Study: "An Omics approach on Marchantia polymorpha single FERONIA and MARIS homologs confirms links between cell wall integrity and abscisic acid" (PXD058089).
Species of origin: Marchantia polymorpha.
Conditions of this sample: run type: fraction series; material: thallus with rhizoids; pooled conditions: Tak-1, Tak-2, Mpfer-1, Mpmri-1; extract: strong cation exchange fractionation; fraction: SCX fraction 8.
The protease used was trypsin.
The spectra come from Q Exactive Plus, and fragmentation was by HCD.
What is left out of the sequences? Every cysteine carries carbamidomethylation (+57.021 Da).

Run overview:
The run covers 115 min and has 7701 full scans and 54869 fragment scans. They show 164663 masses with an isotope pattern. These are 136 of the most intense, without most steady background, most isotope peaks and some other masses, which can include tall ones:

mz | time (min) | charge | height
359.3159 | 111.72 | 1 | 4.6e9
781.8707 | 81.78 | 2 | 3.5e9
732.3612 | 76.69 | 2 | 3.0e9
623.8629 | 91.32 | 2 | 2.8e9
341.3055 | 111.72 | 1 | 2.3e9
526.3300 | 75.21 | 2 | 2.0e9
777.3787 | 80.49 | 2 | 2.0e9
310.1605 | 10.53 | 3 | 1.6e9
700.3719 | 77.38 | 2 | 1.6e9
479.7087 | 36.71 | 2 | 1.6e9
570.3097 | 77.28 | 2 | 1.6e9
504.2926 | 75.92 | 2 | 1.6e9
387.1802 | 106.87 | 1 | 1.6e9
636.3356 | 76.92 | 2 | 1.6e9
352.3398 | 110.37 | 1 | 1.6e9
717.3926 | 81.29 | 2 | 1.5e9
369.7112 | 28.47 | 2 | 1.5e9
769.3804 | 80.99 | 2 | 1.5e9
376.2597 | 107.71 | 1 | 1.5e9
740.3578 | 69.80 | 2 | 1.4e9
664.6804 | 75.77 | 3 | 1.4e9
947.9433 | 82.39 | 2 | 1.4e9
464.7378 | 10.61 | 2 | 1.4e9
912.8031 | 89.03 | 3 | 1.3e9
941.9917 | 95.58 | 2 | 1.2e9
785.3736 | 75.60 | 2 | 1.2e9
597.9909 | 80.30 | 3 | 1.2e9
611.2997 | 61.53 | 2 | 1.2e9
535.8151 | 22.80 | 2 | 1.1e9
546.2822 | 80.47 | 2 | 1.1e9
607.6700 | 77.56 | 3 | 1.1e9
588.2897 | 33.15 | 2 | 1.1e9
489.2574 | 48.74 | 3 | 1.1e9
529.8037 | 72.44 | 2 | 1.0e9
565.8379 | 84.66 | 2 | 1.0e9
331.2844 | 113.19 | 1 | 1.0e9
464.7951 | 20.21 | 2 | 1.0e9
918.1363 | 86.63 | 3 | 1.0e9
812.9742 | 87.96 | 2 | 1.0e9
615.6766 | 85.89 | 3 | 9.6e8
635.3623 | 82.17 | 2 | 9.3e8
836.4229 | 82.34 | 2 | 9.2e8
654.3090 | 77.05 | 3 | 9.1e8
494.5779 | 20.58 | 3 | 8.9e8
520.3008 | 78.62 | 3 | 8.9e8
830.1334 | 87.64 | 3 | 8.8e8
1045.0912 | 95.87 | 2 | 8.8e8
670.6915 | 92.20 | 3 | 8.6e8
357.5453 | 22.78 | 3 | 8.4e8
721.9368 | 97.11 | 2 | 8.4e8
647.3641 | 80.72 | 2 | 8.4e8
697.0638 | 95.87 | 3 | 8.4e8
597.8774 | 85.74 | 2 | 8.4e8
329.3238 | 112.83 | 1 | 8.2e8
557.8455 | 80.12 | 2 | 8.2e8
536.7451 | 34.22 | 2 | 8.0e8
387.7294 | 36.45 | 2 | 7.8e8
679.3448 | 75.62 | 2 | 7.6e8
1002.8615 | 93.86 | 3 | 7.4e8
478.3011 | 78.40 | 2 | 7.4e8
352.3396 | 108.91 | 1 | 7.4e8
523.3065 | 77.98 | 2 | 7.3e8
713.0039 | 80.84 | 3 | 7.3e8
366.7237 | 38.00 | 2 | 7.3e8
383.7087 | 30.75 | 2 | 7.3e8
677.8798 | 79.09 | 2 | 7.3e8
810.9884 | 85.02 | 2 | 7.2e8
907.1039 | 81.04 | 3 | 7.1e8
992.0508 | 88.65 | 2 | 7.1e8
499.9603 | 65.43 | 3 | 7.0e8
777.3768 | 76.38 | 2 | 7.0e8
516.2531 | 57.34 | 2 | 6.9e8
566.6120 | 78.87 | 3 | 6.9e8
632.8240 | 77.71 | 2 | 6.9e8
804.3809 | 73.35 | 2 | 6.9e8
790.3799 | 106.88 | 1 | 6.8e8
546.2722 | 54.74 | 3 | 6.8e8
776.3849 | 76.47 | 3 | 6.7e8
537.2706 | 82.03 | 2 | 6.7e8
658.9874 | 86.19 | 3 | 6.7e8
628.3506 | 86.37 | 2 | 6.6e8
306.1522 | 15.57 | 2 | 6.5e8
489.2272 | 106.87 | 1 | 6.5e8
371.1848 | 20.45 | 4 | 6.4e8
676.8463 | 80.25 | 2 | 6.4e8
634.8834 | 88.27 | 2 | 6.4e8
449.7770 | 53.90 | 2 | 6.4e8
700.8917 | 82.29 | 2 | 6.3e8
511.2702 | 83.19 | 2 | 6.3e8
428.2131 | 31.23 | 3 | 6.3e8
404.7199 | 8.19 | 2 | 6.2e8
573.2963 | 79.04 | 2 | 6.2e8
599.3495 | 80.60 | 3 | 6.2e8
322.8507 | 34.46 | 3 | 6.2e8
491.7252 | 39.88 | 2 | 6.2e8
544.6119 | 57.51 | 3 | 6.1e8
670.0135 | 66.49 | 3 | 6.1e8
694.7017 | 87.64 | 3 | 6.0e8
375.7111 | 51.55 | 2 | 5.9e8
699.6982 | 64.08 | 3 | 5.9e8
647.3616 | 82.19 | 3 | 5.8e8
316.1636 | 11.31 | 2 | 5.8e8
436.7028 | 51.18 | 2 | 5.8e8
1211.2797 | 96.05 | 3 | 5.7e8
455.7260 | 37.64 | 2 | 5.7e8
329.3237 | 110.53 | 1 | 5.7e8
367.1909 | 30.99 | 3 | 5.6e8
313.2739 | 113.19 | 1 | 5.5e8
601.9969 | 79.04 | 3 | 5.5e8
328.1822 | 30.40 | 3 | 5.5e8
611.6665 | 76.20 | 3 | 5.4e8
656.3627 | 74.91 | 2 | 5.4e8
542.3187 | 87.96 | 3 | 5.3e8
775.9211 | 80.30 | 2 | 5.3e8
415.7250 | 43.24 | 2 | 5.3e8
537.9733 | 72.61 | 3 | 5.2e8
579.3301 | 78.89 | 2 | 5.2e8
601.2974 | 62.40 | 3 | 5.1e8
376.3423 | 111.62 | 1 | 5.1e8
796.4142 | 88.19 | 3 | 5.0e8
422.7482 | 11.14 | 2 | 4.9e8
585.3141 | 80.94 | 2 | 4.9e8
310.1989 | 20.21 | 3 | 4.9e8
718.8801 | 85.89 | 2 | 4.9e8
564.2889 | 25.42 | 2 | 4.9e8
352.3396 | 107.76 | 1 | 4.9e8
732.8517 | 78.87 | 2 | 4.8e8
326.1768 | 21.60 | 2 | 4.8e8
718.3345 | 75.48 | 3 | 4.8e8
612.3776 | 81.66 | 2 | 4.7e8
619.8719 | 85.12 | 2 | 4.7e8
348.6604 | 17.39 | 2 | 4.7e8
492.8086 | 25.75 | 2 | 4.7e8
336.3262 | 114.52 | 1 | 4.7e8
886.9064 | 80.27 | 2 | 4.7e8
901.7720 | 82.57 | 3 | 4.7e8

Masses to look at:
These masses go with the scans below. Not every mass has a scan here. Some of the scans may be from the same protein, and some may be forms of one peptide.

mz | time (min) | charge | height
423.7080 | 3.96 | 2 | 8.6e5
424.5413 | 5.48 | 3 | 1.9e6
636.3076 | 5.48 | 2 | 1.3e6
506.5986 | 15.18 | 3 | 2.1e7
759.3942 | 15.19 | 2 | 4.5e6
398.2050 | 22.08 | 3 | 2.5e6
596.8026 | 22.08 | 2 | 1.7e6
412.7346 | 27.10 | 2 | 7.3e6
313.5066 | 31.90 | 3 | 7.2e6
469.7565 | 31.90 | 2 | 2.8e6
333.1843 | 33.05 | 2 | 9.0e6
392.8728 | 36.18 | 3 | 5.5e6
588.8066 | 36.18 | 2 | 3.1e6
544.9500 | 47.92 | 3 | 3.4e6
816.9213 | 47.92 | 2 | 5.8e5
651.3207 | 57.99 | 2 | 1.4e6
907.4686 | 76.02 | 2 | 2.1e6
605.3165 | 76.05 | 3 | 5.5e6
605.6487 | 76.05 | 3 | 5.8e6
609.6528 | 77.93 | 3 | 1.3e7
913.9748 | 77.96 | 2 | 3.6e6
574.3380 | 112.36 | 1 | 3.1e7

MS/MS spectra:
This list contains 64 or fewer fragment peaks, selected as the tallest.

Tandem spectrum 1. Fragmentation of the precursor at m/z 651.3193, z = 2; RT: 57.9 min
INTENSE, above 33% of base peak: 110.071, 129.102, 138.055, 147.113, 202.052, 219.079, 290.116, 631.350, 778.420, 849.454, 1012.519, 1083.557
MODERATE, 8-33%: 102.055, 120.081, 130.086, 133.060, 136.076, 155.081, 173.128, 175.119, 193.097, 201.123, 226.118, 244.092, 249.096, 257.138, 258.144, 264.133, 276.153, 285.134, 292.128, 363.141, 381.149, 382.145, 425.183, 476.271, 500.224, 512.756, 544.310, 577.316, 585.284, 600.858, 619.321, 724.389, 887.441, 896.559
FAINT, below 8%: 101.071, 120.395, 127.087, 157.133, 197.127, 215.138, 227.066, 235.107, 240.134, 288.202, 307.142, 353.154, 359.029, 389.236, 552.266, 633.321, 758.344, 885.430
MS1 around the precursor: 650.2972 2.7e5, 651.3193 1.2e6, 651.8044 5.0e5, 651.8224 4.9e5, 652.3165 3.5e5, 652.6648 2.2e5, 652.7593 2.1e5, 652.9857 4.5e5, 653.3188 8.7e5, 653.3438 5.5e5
Explained peaks: 175.119 is y1 +R, 288.202 is y2 +L, 631.350 is y5 +SQQ, 778.420 is y6 +F, 849.454 is y7 +A, 1012.519 is y8 +Y, 1083.557 is y9 +A, 219.079 is b2 +AM(ox), 290.116 is b3 +A, 155.081 is b2-CH4SO, 226.118 is b3-CH4SO, 619.321 is precursor-CH4SO++, 235.107 is internal AY, 382.145 is internal M(ox)AY, 101.071 is imm. Q, 120.081 is imm. F, 136.076 is imm. Y
Top candidate: AM(ox)AYAFSQQLR (prob. 0.99)
Protein: DUF4005 domain-containing protein (AXG93_1062s1190, A0A176W4N4)

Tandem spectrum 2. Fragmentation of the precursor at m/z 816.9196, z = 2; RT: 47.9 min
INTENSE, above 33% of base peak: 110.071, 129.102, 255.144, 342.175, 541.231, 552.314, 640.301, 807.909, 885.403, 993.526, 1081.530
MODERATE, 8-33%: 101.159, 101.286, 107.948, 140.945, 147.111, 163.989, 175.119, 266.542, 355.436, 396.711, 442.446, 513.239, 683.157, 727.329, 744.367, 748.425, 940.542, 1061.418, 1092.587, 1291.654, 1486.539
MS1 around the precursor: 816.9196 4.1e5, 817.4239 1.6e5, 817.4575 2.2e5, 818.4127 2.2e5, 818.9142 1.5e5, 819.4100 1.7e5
Explained peaks: 255.144 is y2 +HV, 342.175 is y3 +S, 552.314 is y5 +PI, 748.425 is y7 +PV, 993.526 is y10 +SSA, 1092.587 is y11 +V, 541.231 is b5, 640.301 is b6 +V, 727.329 is b7 +S, 885.403 is b9 +SA, 1081.530 is b11 +PV, 1291.654 is b13 +PI, 513.239 is a5, 807.909 is precursor-H2O++, 110.071 is imm. H
Top candidate: STSQHVSSAPVPISHV (prob. 0.90)
Protein: Cationic amino acid transporter C-terminal domain-containing protein (MARPO_0083s0078, A0A2R6WJT5)

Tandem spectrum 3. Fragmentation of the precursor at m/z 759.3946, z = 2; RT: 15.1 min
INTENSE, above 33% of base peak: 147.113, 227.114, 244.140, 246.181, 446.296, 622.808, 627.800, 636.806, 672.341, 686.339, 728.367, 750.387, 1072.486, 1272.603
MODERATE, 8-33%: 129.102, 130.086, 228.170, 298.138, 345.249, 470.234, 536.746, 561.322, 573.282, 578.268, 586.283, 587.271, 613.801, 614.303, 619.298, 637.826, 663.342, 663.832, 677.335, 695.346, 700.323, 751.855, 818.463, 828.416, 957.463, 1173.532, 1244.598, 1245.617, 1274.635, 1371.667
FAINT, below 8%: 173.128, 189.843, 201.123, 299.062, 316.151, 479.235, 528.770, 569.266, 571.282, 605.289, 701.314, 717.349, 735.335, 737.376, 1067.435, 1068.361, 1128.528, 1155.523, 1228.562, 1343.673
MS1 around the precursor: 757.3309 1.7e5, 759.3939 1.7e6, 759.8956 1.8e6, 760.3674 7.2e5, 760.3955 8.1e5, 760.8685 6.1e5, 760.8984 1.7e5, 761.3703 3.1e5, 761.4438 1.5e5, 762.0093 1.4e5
Explained peaks: 147.113 is y1 +K, 246.181 is y2 +V, 345.249 is y3 +V, 446.296 is y4 +T, 561.322 is y5 +D, 818.463 is y7 +KE, 1274.635 is y11, 637.826 is y11++, 244.140 is b2 +SR, 470.234 is b4 +PE, 571.282 is b5 +T, 700.323 is b6 +E, 828.416 is b7 +K, 957.463 is b8 +E, 479.235 is b8++, 1072.486 is b9 +D, 536.746 is b9++, 1173.532 is b10 +T, 587.271 is b10++, 1272.603 is b11 +V, 636.806 is b11++, 1371.667 is b12 +V, 686.339 is b12++, 129.102 is y1-H2O, 130.086 is y1-NH3, 228.170 is y2-H2O, 227.114 is b2-NH3, 1155.523 is b10-H2O, 578.268 is b10-H2O++, 627.800 is b11-H2O++, 677.335 is b12-H2O++, 1343.673 is a12, 750.387 is precursor-H2O++, 173.128 is internal TV-CO, 201.123 is internal TV, 298.138 is internal DTV-H2O, 316.151 is internal DTV
Top candidate: SRPETEKEDTVVK (prob. 0.99)
Protein: DUF4005 domain-containing protein (AXG93_1062s1190, A0A176W4N4)

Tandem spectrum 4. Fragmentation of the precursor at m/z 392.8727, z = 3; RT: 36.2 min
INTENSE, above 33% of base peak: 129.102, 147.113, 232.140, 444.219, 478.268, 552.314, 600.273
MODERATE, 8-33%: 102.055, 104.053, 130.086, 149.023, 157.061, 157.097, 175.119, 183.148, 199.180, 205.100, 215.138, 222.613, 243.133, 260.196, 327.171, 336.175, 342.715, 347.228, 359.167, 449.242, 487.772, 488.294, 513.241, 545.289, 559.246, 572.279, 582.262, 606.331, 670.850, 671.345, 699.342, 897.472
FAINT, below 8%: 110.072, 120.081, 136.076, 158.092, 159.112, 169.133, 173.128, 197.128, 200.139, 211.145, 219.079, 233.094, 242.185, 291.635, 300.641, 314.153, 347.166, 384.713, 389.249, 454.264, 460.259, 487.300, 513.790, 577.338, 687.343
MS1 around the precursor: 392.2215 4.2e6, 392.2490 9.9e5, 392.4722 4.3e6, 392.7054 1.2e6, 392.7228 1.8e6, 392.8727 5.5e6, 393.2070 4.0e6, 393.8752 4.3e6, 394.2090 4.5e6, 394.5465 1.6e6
Explained peaks: 147.113 is y1 +K, 260.196 is y2 +L, 347.228 is y3 +S, 478.268 is y4 +M, 577.338 is y5 +V, 487.772 is y9++, 545.289 is y10++ +D, 359.167 is b3 +SDR, 513.241 is b5 +PG, 600.273 is b6 +S, 300.641 is b6++, 699.342 is b7 +V, 129.102 is y1-H2O, 130.086 is y1-NH3, 242.185 is y2-H2O, 460.259 is y4-H2O, 582.262 is b6-H2O, 291.635 is b6-H2O++, 572.279 is a6, 671.345 is a7, 104.053 is imm. M
Top candidate: SDRPGSVMSLK (prob. 0.99)
Protein: DUF4005 domain-containing protein (AXG93_1062s1190, A0A176W4N4)
Further peaks fit a co-eluting peptide: ILENAKPLKDPDGR/4 at m/z 392.22, with 175.119 is y1, 232.140 is y2, 347.166 is y3, 444.219 is y4, 559.246 is y5, 687.343 is y6, 897.472 is y8

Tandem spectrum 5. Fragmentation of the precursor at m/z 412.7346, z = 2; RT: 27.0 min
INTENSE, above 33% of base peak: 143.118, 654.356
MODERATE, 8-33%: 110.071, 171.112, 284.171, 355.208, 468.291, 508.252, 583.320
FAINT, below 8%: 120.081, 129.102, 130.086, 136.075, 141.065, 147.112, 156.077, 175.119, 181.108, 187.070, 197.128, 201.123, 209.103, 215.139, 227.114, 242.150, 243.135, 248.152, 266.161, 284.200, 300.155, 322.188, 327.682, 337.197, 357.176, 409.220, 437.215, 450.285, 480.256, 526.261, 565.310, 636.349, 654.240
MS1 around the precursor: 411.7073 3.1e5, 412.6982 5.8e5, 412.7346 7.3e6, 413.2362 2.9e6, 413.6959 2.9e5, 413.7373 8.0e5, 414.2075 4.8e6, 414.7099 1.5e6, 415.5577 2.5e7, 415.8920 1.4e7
Explained peaks: 147.112 is y1 +K, 284.171 is y2 +H, 355.208 is y3 +A, 468.291 is y4 +I, 583.320 is y5 +D, 654.356 is y6 +A, 327.682 is y6++, 171.112 is b2 +GI, 242.150 is b3 +A, 357.176 is b4 +D, 129.102 is y1-H2O, 130.086 is y1-NH3, 266.161 is y2-H2O, 337.197 is y3-H2O, 450.285 is y4-H2O, 565.310 is y5-H2O, 636.349 is y6-H2O, 143.118 is a2, 181.108 is internal AH-CO, 187.070 is internal AD, 209.103 is internal AH, 300.155 is internal IAD, 322.188 is internal IAH, 437.215 is internal DIAH, 110.071 is imm. H
Top candidate: GIADIAHK (prob. 0.99)
Protein: Cystathionine beta-lyase, chloroplastic (Mp_1g04580, A0AAF6ALH7)

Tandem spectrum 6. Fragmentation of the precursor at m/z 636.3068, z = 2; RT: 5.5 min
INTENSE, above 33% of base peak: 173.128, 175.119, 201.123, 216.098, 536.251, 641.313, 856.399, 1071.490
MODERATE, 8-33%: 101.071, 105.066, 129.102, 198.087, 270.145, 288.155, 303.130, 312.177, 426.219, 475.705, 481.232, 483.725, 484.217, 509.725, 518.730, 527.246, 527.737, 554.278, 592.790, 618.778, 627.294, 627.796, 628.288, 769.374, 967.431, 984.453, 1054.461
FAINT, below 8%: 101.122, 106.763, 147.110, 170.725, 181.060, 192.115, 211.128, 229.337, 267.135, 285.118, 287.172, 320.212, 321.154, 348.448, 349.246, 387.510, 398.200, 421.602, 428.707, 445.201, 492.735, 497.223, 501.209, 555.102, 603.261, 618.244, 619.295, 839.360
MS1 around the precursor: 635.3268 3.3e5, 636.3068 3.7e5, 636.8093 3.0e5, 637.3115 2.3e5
Explained peaks: 175.119 is y1 +R, 312.177 is y2 +H, 426.219 is y3 +N, 554.278 is y4 +Q, 641.313 is y5 +S, 321.154 is y5++, 769.374 is y6 +Q, 856.399 is y7 +S, 428.707 is y7++, 984.453 is y8 +Q, 492.735 is y8++, 1071.490 is y9 +S, 536.251 is y9++, 592.790 is y10++ +L, 201.123 is b2 +SL, 288.155 is b3 +S, 967.431 is y8-NH3, 483.725 is y8-H2O++, 484.217 is y8-NH3++, 1054.461 is y9-NH3, 527.246 is y9-H2O++, 527.737 is y9-NH3++, 270.145 is b3-H2O, 398.200 is b4-H2O, 173.128 is a2, 627.294 is precursor-H2O++, 627.796 is precursor-NH3++, 198.087 is internal SQ-H2O, 216.098 is internal SQ, 285.118 is internal SQS-H2O, 303.130 is internal SQS, 101.071 is imm. Q
Top candidate: SLSQSQSQNHR (prob. 0.99)
Protein: Cationic amino acid transporter C-terminal domain-containing protein (MARPO_0083s0078, A0A2R6WJT5)

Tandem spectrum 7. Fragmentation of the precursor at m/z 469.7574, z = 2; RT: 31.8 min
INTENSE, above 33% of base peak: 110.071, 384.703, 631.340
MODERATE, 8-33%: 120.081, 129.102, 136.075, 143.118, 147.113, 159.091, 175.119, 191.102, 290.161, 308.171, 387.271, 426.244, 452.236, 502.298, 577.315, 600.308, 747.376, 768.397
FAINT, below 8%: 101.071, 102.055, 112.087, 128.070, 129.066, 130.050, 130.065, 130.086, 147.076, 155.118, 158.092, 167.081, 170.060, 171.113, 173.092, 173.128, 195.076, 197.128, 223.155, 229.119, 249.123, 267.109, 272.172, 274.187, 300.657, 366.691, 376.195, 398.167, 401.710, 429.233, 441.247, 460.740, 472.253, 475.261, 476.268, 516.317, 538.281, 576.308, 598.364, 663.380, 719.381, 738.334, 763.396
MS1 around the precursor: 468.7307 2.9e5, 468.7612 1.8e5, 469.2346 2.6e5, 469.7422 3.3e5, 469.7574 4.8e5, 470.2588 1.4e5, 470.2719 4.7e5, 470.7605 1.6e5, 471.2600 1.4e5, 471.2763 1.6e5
Explained peaks: 175.119 is y1 +R, 274.187 is y2 +V, 387.271 is y3 +L, 502.298 is y4 +D, 631.340 is y5 +E, 768.397 is y6 +H, 384.703 is y6++, 441.247 is y7++ +L, 171.113 is b2 +GL, 308.171 is b3 +H, 158.092 is y1-NH3, 290.161 is b3-H2O, 143.118 is a2, 229.119 is internal DL, 267.109 is internal HE, 102.055 is imm. E, 110.071 is imm. H, 112.087 is imm. R-NH3
Top candidate: GLHEDLVR (prob. 0.99)
Protein: Cystathionine beta-lyase, chloroplastic (Mp_1g04580, A0AAF6ALH7)

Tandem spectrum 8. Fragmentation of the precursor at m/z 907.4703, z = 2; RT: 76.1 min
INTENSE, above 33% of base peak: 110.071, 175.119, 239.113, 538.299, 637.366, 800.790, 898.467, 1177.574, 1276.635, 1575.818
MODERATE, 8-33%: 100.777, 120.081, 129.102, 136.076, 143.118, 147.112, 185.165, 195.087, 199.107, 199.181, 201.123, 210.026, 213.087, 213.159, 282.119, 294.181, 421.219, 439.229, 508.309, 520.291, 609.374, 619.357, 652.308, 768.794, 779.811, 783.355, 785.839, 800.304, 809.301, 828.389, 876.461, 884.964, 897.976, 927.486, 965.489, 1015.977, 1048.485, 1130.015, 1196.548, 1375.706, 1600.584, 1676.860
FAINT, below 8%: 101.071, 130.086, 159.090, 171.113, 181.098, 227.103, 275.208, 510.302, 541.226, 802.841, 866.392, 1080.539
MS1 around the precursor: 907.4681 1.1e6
Explained peaks: 147.112 is y1 +K, 294.181 is y2 +F, 508.309 is y4 +LT, 965.489 is y8, 1276.635 is y11 +VPD, 1375.706 is y12 +V, 1575.818 is y14 +SL, 1676.860 is y15 +T, 239.113 is b2 +HT, 439.229 is b4 +SL, 538.299 is b5 +V, 637.366 is b6 +V, 1177.574 is b11, 129.102 is y1-H2O, 130.086 is y1-NH3, 421.219 is b4-H2O, 520.291 is b5-H2O, 619.357 is b6-H2O, 510.302 is a5, 609.374 is a6, 898.467 is precursor-H2O++, 185.165 is internal LV-CO, 201.123 is internal SL, 213.087 is internal PD, 213.159 is internal LV, 541.226 is internal PDQAE, 101.071 is imm. Q, 110.071 is imm. H, 120.081 is imm. F
Top candidate: HTSLVVPDQAEELTFK (prob. 0.99)
Protein: Uncharacterized protein (AXG93_215s1200, A0A176W2X9)

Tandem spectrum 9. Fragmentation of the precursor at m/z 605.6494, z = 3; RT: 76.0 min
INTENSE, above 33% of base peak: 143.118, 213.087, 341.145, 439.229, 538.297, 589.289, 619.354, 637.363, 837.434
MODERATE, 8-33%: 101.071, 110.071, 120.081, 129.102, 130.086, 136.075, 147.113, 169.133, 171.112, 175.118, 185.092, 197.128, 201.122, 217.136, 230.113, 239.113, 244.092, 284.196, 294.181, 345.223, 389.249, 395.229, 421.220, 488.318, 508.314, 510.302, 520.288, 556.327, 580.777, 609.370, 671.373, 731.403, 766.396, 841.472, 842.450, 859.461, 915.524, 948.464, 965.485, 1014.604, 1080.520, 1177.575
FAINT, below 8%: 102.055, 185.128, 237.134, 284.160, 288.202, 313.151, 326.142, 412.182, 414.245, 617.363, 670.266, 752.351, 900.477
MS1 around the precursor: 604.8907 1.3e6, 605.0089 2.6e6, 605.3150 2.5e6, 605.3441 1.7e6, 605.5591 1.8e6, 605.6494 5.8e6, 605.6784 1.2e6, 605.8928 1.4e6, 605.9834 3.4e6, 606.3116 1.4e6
Explained peaks: 147.113 is y1 +K, 294.181 is y2 +F, 395.229 is y3 +T, 508.314 is y4 +L, 766.396 is y6 +EE, 837.434 is y7 +A, 965.485 is y8 +Q, 1080.520 is y9 +D, 239.113 is b2 +HT, 326.142 is b3 +S, 439.229 is b4 +L, 538.297 is b5 +V, 637.363 is b6 +V, 1177.575 is b11, 589.289 is b11++, 129.102 is y1-H2O, 130.086 is y1-NH3, 948.464 is y8-NH3, 421.220 is b4-H2O, 520.288 is b5-H2O, 619.354 is b6-H2O, 580.777 is b11-NH3++, 510.302 is a5, 609.370 is a6, 169.133 is internal VP-CO, 185.092 is internal PD-CO, 197.128 is internal VP, 201.122 is internal SL, 213.087 is internal PD, 244.092 is internal DQ, 341.145 is internal PDQ, 412.182 is internal PDQA, 670.266 is internal PDQAEE, 101.071 is imm. Q, 102.055 is imm. E, 110.071 is imm. H, 120.081 is imm. F
Top candidate: HTSLVVPDQAEELTFK via the M+1 peak (prob. 0.99)
Protein: Uncharacterized protein (AXG93_215s1200, A0A176W2X9)

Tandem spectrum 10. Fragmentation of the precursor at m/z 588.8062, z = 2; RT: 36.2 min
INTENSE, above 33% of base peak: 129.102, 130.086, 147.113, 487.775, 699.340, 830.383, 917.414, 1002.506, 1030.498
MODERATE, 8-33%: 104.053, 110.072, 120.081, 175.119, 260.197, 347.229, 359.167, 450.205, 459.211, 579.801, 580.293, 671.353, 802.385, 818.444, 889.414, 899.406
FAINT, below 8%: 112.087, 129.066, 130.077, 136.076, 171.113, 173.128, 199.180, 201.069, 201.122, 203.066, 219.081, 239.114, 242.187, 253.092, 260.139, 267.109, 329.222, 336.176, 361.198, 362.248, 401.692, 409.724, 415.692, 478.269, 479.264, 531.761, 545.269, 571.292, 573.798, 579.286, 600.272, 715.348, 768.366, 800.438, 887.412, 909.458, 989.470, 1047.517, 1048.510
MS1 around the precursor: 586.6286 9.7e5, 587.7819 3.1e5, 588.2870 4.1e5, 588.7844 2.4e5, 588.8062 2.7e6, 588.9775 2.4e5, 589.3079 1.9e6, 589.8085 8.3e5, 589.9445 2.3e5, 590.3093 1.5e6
The same neutral mass as scan 4, in a different charge state and at about the same time. Shared peaks include scan 4's b3, b6, b7, y1, y2, y3, y4 and y9++.
Explained peaks: 147.113 is y1 +K, 260.197 is y2 +L, 347.229 is y3 +S, 478.269 is y4 +M, 361.198 is y7++ +GSV, 818.444 is y8 +P, 409.724 is y8++, 487.775 is y9++ +R, 203.066 is b2 +SD, 359.167 is b3 +R, 600.272 is b6 +PGS, 699.340 is b7 +V, 830.383 is b8 +M, 415.692 is b8++, 917.414 is b9 +S, 459.211 is b9++, 1030.498 is b10 +L, 129.102 is y1-H2O, 130.086 is y1-NH3, 242.187 is y2-H2O, 800.438 is y8-H2O, 479.264 is y9-NH3++, 899.406 is b9-H2O, 450.205 is b9-H2O++, 802.385 is a8, 889.414 is a9, 1002.506 is a10, 579.801 is precursor-H2O++, 580.293 is precursor-NH3++, 173.128 is internal SL-CO, 201.069 is internal MS-H2O, 201.122 is internal SL, 219.081 is internal MS, 104.053 is imm. M, 112.087 is imm. R-NH3
Top candidate: SDRPGSVMSLK (prob. 0.99)
Protein: DUF4005 domain-containing protein (AXG93_1062s1190, A0A176W4N4)

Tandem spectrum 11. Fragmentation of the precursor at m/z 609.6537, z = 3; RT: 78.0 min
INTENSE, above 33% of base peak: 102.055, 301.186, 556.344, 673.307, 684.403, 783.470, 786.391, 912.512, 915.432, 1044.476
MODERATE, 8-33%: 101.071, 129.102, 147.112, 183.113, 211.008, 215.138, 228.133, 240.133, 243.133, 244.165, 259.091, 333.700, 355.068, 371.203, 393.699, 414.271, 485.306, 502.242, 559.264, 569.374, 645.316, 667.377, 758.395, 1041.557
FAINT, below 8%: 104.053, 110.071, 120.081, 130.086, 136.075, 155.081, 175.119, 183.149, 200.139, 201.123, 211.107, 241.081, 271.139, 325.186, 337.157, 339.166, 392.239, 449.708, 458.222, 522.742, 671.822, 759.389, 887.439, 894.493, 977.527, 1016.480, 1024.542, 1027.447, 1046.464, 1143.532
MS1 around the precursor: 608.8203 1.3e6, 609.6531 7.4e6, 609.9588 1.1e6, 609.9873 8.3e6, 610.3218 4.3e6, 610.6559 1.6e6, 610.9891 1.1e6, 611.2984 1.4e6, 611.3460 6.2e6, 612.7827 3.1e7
Explained peaks: 147.112 is y1 +K, 244.165 is y2 +P, 301.186 is y3 +G, 414.271 is y4 +I, 485.306 is y5 +A, 556.344 is y6 +A, 684.403 is y7 +Q, 783.470 is y8 +V, 392.239 is y8++, 912.512 is y9 +E, 1041.557 is y10 +E, 371.203 is b3 +RVD, 502.242 is b4 +M, 559.264 is b5 +G, 673.307 is b6 +N, 337.157 is b6++, 786.391 is b7 +L, 393.699 is b7++, 915.432 is b8 +E, 458.222 is b8++, 1044.476 is b9 +E, 522.742 is b9++, 671.822 is b12++ +VQA, 129.102 is y1-H2O, 130.086 is y1-NH3, 667.377 is y7-NH3, 120.081 is b2-NH3++, 449.708 is b8-NH3++, 1027.447 is b9-NH3, 645.316 is a6, 758.395 is a7, 887.439 is a8, 1016.480 is a9, 155.081 is internal GP, 200.139 is internal NL-CO, 215.138 is internal LE-CO, 228.133 is internal NL, 241.081 is internal EE-H2O, 243.133 is internal LE, 259.091 is internal EE, 271.139 is internal QAA, 101.071 is imm. Q, 102.055 is imm. E, 104.053 is imm. M
Top candidate: RVDMGNLEEVQAAIGPK (prob. 0.99)
Protein: Cystathionine beta-lyase, chloroplastic (Mp_1g04580, A0AAF6ALH7)

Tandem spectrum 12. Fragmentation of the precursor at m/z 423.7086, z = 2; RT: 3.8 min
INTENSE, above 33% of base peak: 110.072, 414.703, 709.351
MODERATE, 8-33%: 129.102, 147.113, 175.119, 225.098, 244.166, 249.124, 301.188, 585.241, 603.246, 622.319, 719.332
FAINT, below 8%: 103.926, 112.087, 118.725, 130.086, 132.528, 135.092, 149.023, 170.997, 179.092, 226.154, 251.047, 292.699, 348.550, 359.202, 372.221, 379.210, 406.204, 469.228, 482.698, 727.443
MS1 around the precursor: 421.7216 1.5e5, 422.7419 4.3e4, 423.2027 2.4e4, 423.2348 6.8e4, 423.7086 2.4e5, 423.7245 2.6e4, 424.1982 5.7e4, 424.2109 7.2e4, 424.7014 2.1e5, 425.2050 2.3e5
Explained peaks: 147.113 is y1 +K, 244.166 is y2 +P, 301.188 is y3 +G, 372.221 is y4 +A, 622.319 is y6 +SY, 709.351 is y7 +S, 225.098 is b2 +HS, 129.102 is y1-H2O, 130.086 is y1-NH3, 226.154 is y2-H2O, 585.241 is b6-H2O, 414.703 is precursor-H2O++, 110.072 is imm. H
Top candidate: HSSYAGPK (prob. 0.99)
Protein: DUF4005 domain-containing protein (AXG93_1062s1190, A0A176W4N4)

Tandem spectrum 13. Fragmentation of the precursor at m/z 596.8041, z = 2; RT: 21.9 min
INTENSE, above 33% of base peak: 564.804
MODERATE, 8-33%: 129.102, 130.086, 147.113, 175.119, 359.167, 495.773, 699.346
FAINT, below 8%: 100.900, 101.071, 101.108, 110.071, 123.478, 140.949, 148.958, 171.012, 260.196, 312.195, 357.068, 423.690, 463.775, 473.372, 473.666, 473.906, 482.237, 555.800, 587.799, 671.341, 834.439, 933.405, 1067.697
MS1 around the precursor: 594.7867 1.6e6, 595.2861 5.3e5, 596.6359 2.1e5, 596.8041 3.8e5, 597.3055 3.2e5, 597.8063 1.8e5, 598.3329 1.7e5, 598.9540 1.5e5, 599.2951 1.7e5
Compared with scan 10, the neutral mass is about 16.00 Da heavier. The peaks in common include scan 10's b3, b7, y1 and y2. Shifted by that mass, divided by the ion's charge: scan 10's b8++ to 423.690, b9 to 933.405, y8 to 834.439, y9++ to 495.773.
Explained peaks: 147.113 is y1 +K, 260.196 is y2 +L, 834.439 is y8, 495.773 is y9++ +R, 359.167 is b3 +SDR, 699.346 is b7, 423.690 is b8++ +M(ox), 933.405 is b9 +S, 129.102 is y1-H2O, 130.086 is y1-NH3, 463.775 is y9-CH4SO++, 564.804 is precursor-CH4SO++, 587.799 is precursor-H2O++, 101.108 is imm. K
Top candidate: SDRPGSVM(ox)SLK (prob. 0.99)
Protein: DUF4005 domain-containing protein (AXG93_1062s1190, A0A176W4N4)

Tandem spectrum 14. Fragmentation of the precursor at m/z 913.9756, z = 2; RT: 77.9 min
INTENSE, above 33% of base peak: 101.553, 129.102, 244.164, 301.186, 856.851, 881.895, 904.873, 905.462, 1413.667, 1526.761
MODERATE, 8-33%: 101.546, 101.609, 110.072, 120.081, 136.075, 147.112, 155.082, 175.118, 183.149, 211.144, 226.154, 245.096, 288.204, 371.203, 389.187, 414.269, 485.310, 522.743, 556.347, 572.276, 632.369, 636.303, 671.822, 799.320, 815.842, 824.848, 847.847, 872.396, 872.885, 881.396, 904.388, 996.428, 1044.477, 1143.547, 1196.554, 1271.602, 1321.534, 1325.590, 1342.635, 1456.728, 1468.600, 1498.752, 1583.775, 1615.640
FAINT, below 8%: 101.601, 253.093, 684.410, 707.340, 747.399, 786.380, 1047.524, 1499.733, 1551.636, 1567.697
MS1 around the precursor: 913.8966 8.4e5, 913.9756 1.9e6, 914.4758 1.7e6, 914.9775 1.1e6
The same neutral mass as scan 11, at another charge and at about the same time. Recurring here: scan 11's b12++, y1, y2, y3, y4, y5, y6 and y7.
Explained peaks: 147.112 is y1 +K, 244.164 is y2 +P, 301.186 is y3 +G, 414.269 is y4 +I, 485.310 is y5 +A, 556.347 is y6 +A, 684.410 is y7 +Q, 1456.728 is y14, 371.203 is b3 +RVD, 786.380 is b7, 1044.477 is b9 +EE, 522.743 is b9++, 1143.547 is b10 +V, 572.276 is b10++, 1271.602 is b11 +Q, 636.303 is b11++, 1342.635 is b12 +A, 671.822 is b12++, 1413.667 is b13 +A, 707.340 is b13++, 1526.761 is b14 +I, 1583.775 is b15 +G, 129.102 is y1-H2O, 226.154 is y2-H2O, 905.462 is precursor-NH3++, 155.082 is internal GP
Top candidate: RVDMGNLEEVQAAIGPK (prob. 0.99)
Protein: Cystathionine beta-lyase, chloroplastic (Mp_1g04580, A0AAF6ALH7)

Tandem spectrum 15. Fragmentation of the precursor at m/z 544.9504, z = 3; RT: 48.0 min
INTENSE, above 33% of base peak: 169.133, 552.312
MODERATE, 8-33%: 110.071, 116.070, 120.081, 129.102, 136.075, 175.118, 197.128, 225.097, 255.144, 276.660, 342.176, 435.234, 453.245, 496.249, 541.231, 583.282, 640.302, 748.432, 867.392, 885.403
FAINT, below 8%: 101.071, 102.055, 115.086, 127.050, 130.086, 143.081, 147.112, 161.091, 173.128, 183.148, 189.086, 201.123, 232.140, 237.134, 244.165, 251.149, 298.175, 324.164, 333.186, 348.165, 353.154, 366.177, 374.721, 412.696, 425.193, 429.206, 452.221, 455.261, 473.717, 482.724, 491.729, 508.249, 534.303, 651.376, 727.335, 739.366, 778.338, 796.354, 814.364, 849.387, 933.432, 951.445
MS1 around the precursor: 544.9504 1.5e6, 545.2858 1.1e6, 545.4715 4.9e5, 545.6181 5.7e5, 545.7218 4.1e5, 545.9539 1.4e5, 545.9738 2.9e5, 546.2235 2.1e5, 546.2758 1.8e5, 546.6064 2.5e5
Same neutral mass as scan 2, in a different charge state and at about the same time. Recurring here: scan 2's b5, b6, b7, b9, y2, y3, y5 and y7.
Explained peaks: 255.144 is y2 +HV, 342.176 is y3 +S, 455.261 is y4 +I, 552.312 is y5 +P, 276.660 is y5++, 651.376 is y6 +V, 748.432 is y7 +P, 374.721 is y7++, 453.245 is y13+++, 189.086 is b2 +ST, 541.231 is b5 +SQH, 640.302 is b6 +V, 727.335 is b7 +S, 814.364 is b8 +S, 885.403 is b9 +A, 491.729 is b10++ +P, 237.134 is y2-H2O, 324.164 is y3-H2O, 534.303 is y5-H2O, 796.354 is b8-H2O, 867.392 is b9-H2O, 482.724 is b10-H2O++, 161.091 is a2, 169.133 is internal PV-CO, 173.128 is internal IS-CO, 197.128 is internal PV, 201.123 is internal IS, 225.097 is internal SH, 298.175 is internal PIS, 353.154 is internal SQH, 435.234 is internal PISH, 452.221 is internal SQHV, 101.071 is imm. Q, 110.071 is imm. H
Top candidate: STSQHVSSAPVPISHV (prob. 0.99)
Protein: Cationic amino acid transporter C-terminal domain-containing protein (MARPO_0083s0078, A0A2R6WJT5)

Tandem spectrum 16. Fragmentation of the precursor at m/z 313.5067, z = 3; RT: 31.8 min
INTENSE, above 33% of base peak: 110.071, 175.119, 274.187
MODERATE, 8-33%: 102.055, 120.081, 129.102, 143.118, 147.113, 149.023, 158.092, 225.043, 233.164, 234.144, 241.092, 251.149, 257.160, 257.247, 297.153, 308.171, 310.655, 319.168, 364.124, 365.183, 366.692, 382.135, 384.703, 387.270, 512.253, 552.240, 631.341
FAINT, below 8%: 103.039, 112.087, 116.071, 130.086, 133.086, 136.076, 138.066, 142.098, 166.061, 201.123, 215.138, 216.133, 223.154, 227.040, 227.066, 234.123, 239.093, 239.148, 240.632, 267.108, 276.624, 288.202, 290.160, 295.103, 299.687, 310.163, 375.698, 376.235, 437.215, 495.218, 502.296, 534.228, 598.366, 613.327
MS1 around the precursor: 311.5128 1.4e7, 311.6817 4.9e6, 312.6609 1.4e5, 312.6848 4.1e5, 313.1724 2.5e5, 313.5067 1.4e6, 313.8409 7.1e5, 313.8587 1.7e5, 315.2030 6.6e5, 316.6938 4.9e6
Same neutral mass as scan 7, at another charge and at about the same time. The peaks in common include that scan's b3, y1, y2, y3, y4, y5 and y6++.
Explained peaks: 175.119 is y1 +R, 274.187 is y2 +V, 387.270 is y3 +L, 502.296 is y4 +D, 631.341 is y5 +E, 384.703 is y6++ +H, 308.171 is b3 +GLH, 437.215 is b4 +E, 552.240 is b5 +D, 276.624 is b5++, 158.092 is y1-NH3, 257.160 is y2-NH3, 613.327 is y5-H2O, 375.698 is y6-H2O++, 290.160 is b3-H2O, 534.228 is b5-H2O, 143.118 is a2, 223.154 is internal LH-CO, 251.149 is internal LH, 267.108 is internal HE, 364.124 is internal HED-H2O, 382.135 is internal HED, 495.218 is internal LHED, 102.055 is imm. E, 110.071 is imm. H, 112.087 is imm. R-NH3
Top candidate: GLHEDLVR (prob. 0.99)
Protein: Cystathionine beta-lyase, chloroplastic (Mp_1g04580, A0AAF6ALH7)

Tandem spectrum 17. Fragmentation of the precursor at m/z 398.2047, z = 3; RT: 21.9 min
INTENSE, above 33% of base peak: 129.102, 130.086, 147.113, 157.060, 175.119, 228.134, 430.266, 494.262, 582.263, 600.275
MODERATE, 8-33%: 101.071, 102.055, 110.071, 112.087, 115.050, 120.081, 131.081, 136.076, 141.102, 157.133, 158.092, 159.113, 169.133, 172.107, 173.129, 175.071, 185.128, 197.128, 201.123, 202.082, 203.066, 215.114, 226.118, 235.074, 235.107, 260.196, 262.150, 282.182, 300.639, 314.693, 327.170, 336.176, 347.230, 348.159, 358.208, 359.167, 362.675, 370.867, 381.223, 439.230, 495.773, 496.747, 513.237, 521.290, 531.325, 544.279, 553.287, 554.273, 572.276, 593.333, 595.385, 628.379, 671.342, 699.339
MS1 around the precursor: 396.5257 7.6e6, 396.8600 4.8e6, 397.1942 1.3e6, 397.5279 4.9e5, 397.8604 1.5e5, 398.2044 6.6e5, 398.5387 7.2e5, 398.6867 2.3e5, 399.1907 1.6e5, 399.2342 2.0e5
Same neutral mass as scan 13, in a different charge state and at about the same time. Recurring here: that scan's b3, b7, y1, y2 and y9++.
Explained peaks: 147.113 is y1 +K, 260.196 is y2 +L, 347.230 is y3 +S, 494.262 is y4 +M(ox), 593.333 is y5 +V, 495.773 is y9++, 553.287 is y10++ +D, 203.066 is b2 +SD, 359.167 is b3 +R, 513.237 is b5 +PG, 600.275 is b6 +S, 300.639 is b6++, 699.339 is b7 +V, 129.102 is y1-H2O, 130.086 is y1-NH3, 430.266 is y4-CH4SO, 521.290 is y10-CH4SO++, 544.279 is y10-H2O++, 582.263 is b6-H2O, 175.071 is a2, 572.276 is a6, 671.342 is a7, 348.159 is internal M(ox)SL, 112.087 is imm. R-NH3
Top candidate: SDRPGSVM(ox)SLK (prob. 0.99)
Protein: DUF4005 domain-containing protein (AXG93_1062s1190, A0A176W4N4)

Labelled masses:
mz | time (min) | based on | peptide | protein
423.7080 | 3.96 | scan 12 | HSSYAGPK | DUF4005 domain-containing protein (A0A176W4N4)
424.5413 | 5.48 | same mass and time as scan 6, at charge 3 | SLSQSQSQNHR | Cationic amino acid transporter C-terminal domain-containing protein (A0A2R6WJT5)
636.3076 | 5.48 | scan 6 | SLSQSQSQNHR | Cationic amino acid transporter C-terminal domain-containing protein (A0A2R6WJT5)
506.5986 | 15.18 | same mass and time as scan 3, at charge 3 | SRPETEKEDTVVK | DUF4005 domain-containing protein (A0A176W4N4)
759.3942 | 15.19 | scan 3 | SRPETEKEDTVVK | DUF4005 domain-containing protein (A0A176W4N4)
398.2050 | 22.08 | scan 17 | SDRPGSVM(ox)SLK | DUF4005 domain-containing protein (A0A176W4N4)
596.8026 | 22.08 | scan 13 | SDRPGSVM(ox)SLK | DUF4005 domain-containing protein (A0A176W4N4)
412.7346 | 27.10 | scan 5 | GIADIAHK | Cystathionine beta-lyase, chloroplastic (A0AAF6ALH7)
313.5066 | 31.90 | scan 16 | GLHEDLVR | Cystathionine beta-lyase, chloroplastic (A0AAF6ALH7)
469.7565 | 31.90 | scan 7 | GLHEDLVR | Cystathionine beta-lyase, chloroplastic (A0AAF6ALH7)
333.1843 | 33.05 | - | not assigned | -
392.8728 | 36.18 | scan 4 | SDRPGSVMSLK | DUF4005 domain-containing protein (A0A176W4N4)
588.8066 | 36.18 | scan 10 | SDRPGSVMSLK | DUF4005 domain-containing protein (A0A176W4N4)
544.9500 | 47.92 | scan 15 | STSQHVSSAPVPISHV | Cationic amino acid transporter C-terminal domain-containing protein (A0A2R6WJT5)
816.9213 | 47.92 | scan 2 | STSQHVSSAPVPISHV | Cationic amino acid transporter C-terminal domain-containing protein (A0A2R6WJT5)
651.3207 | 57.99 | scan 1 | AM(ox)AYAFSQQLR | DUF4005 domain-containing protein (A0A176W4N4)
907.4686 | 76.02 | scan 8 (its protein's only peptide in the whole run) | HTSLVVPDQAEELTFK | Uncharacterized protein (A0A176W2X9) (rests on one peptide)
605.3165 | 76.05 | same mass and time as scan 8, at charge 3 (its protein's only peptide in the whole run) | HTSLVVPDQAEELTFK | Uncharacterized protein (A0A176W2X9) (rests on one peptide)
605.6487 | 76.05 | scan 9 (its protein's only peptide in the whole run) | HTSLVVPDQAEELTFK via the M+1 peak | Uncharacterized protein (A0A176W2X9) (rests on one peptide)
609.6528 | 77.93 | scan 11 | RVDMGNLEEVQAAIGPK | Cystathionine beta-lyase, chloroplastic (A0AAF6ALH7)
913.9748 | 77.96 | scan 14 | RVDMGNLEEVQAAIGPK | Cystathionine beta-lyase, chloroplastic (A0AAF6ALH7)
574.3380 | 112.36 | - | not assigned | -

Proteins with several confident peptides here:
- Scans 1, 3, 4, 10, 12, 13 and 17: 4 peptides of DUF4005 domain-containing protein (AXG93_1062s1190, A0A176W4N4). These scans cover residues 245-255, 581-588, 620-632 and 672-682 of its 901 residues.
- Scans 2, 6 and 15: 2 peptides of Cationic amino acid transporter C-terminal domain-containing protein (MARPO_0083s0078, A0A2R6WJT5). These scans cover residues 658-684 of its 684 residues.
- Scans 5, 7, 11, 14 and 16: 3 peptides of Cystathionine beta-lyase, chloroplastic (Mp_1g04580, A0AAF6ALH7). These scans cover residues 191-207, 228-235 and 423-430 of its 454 residues.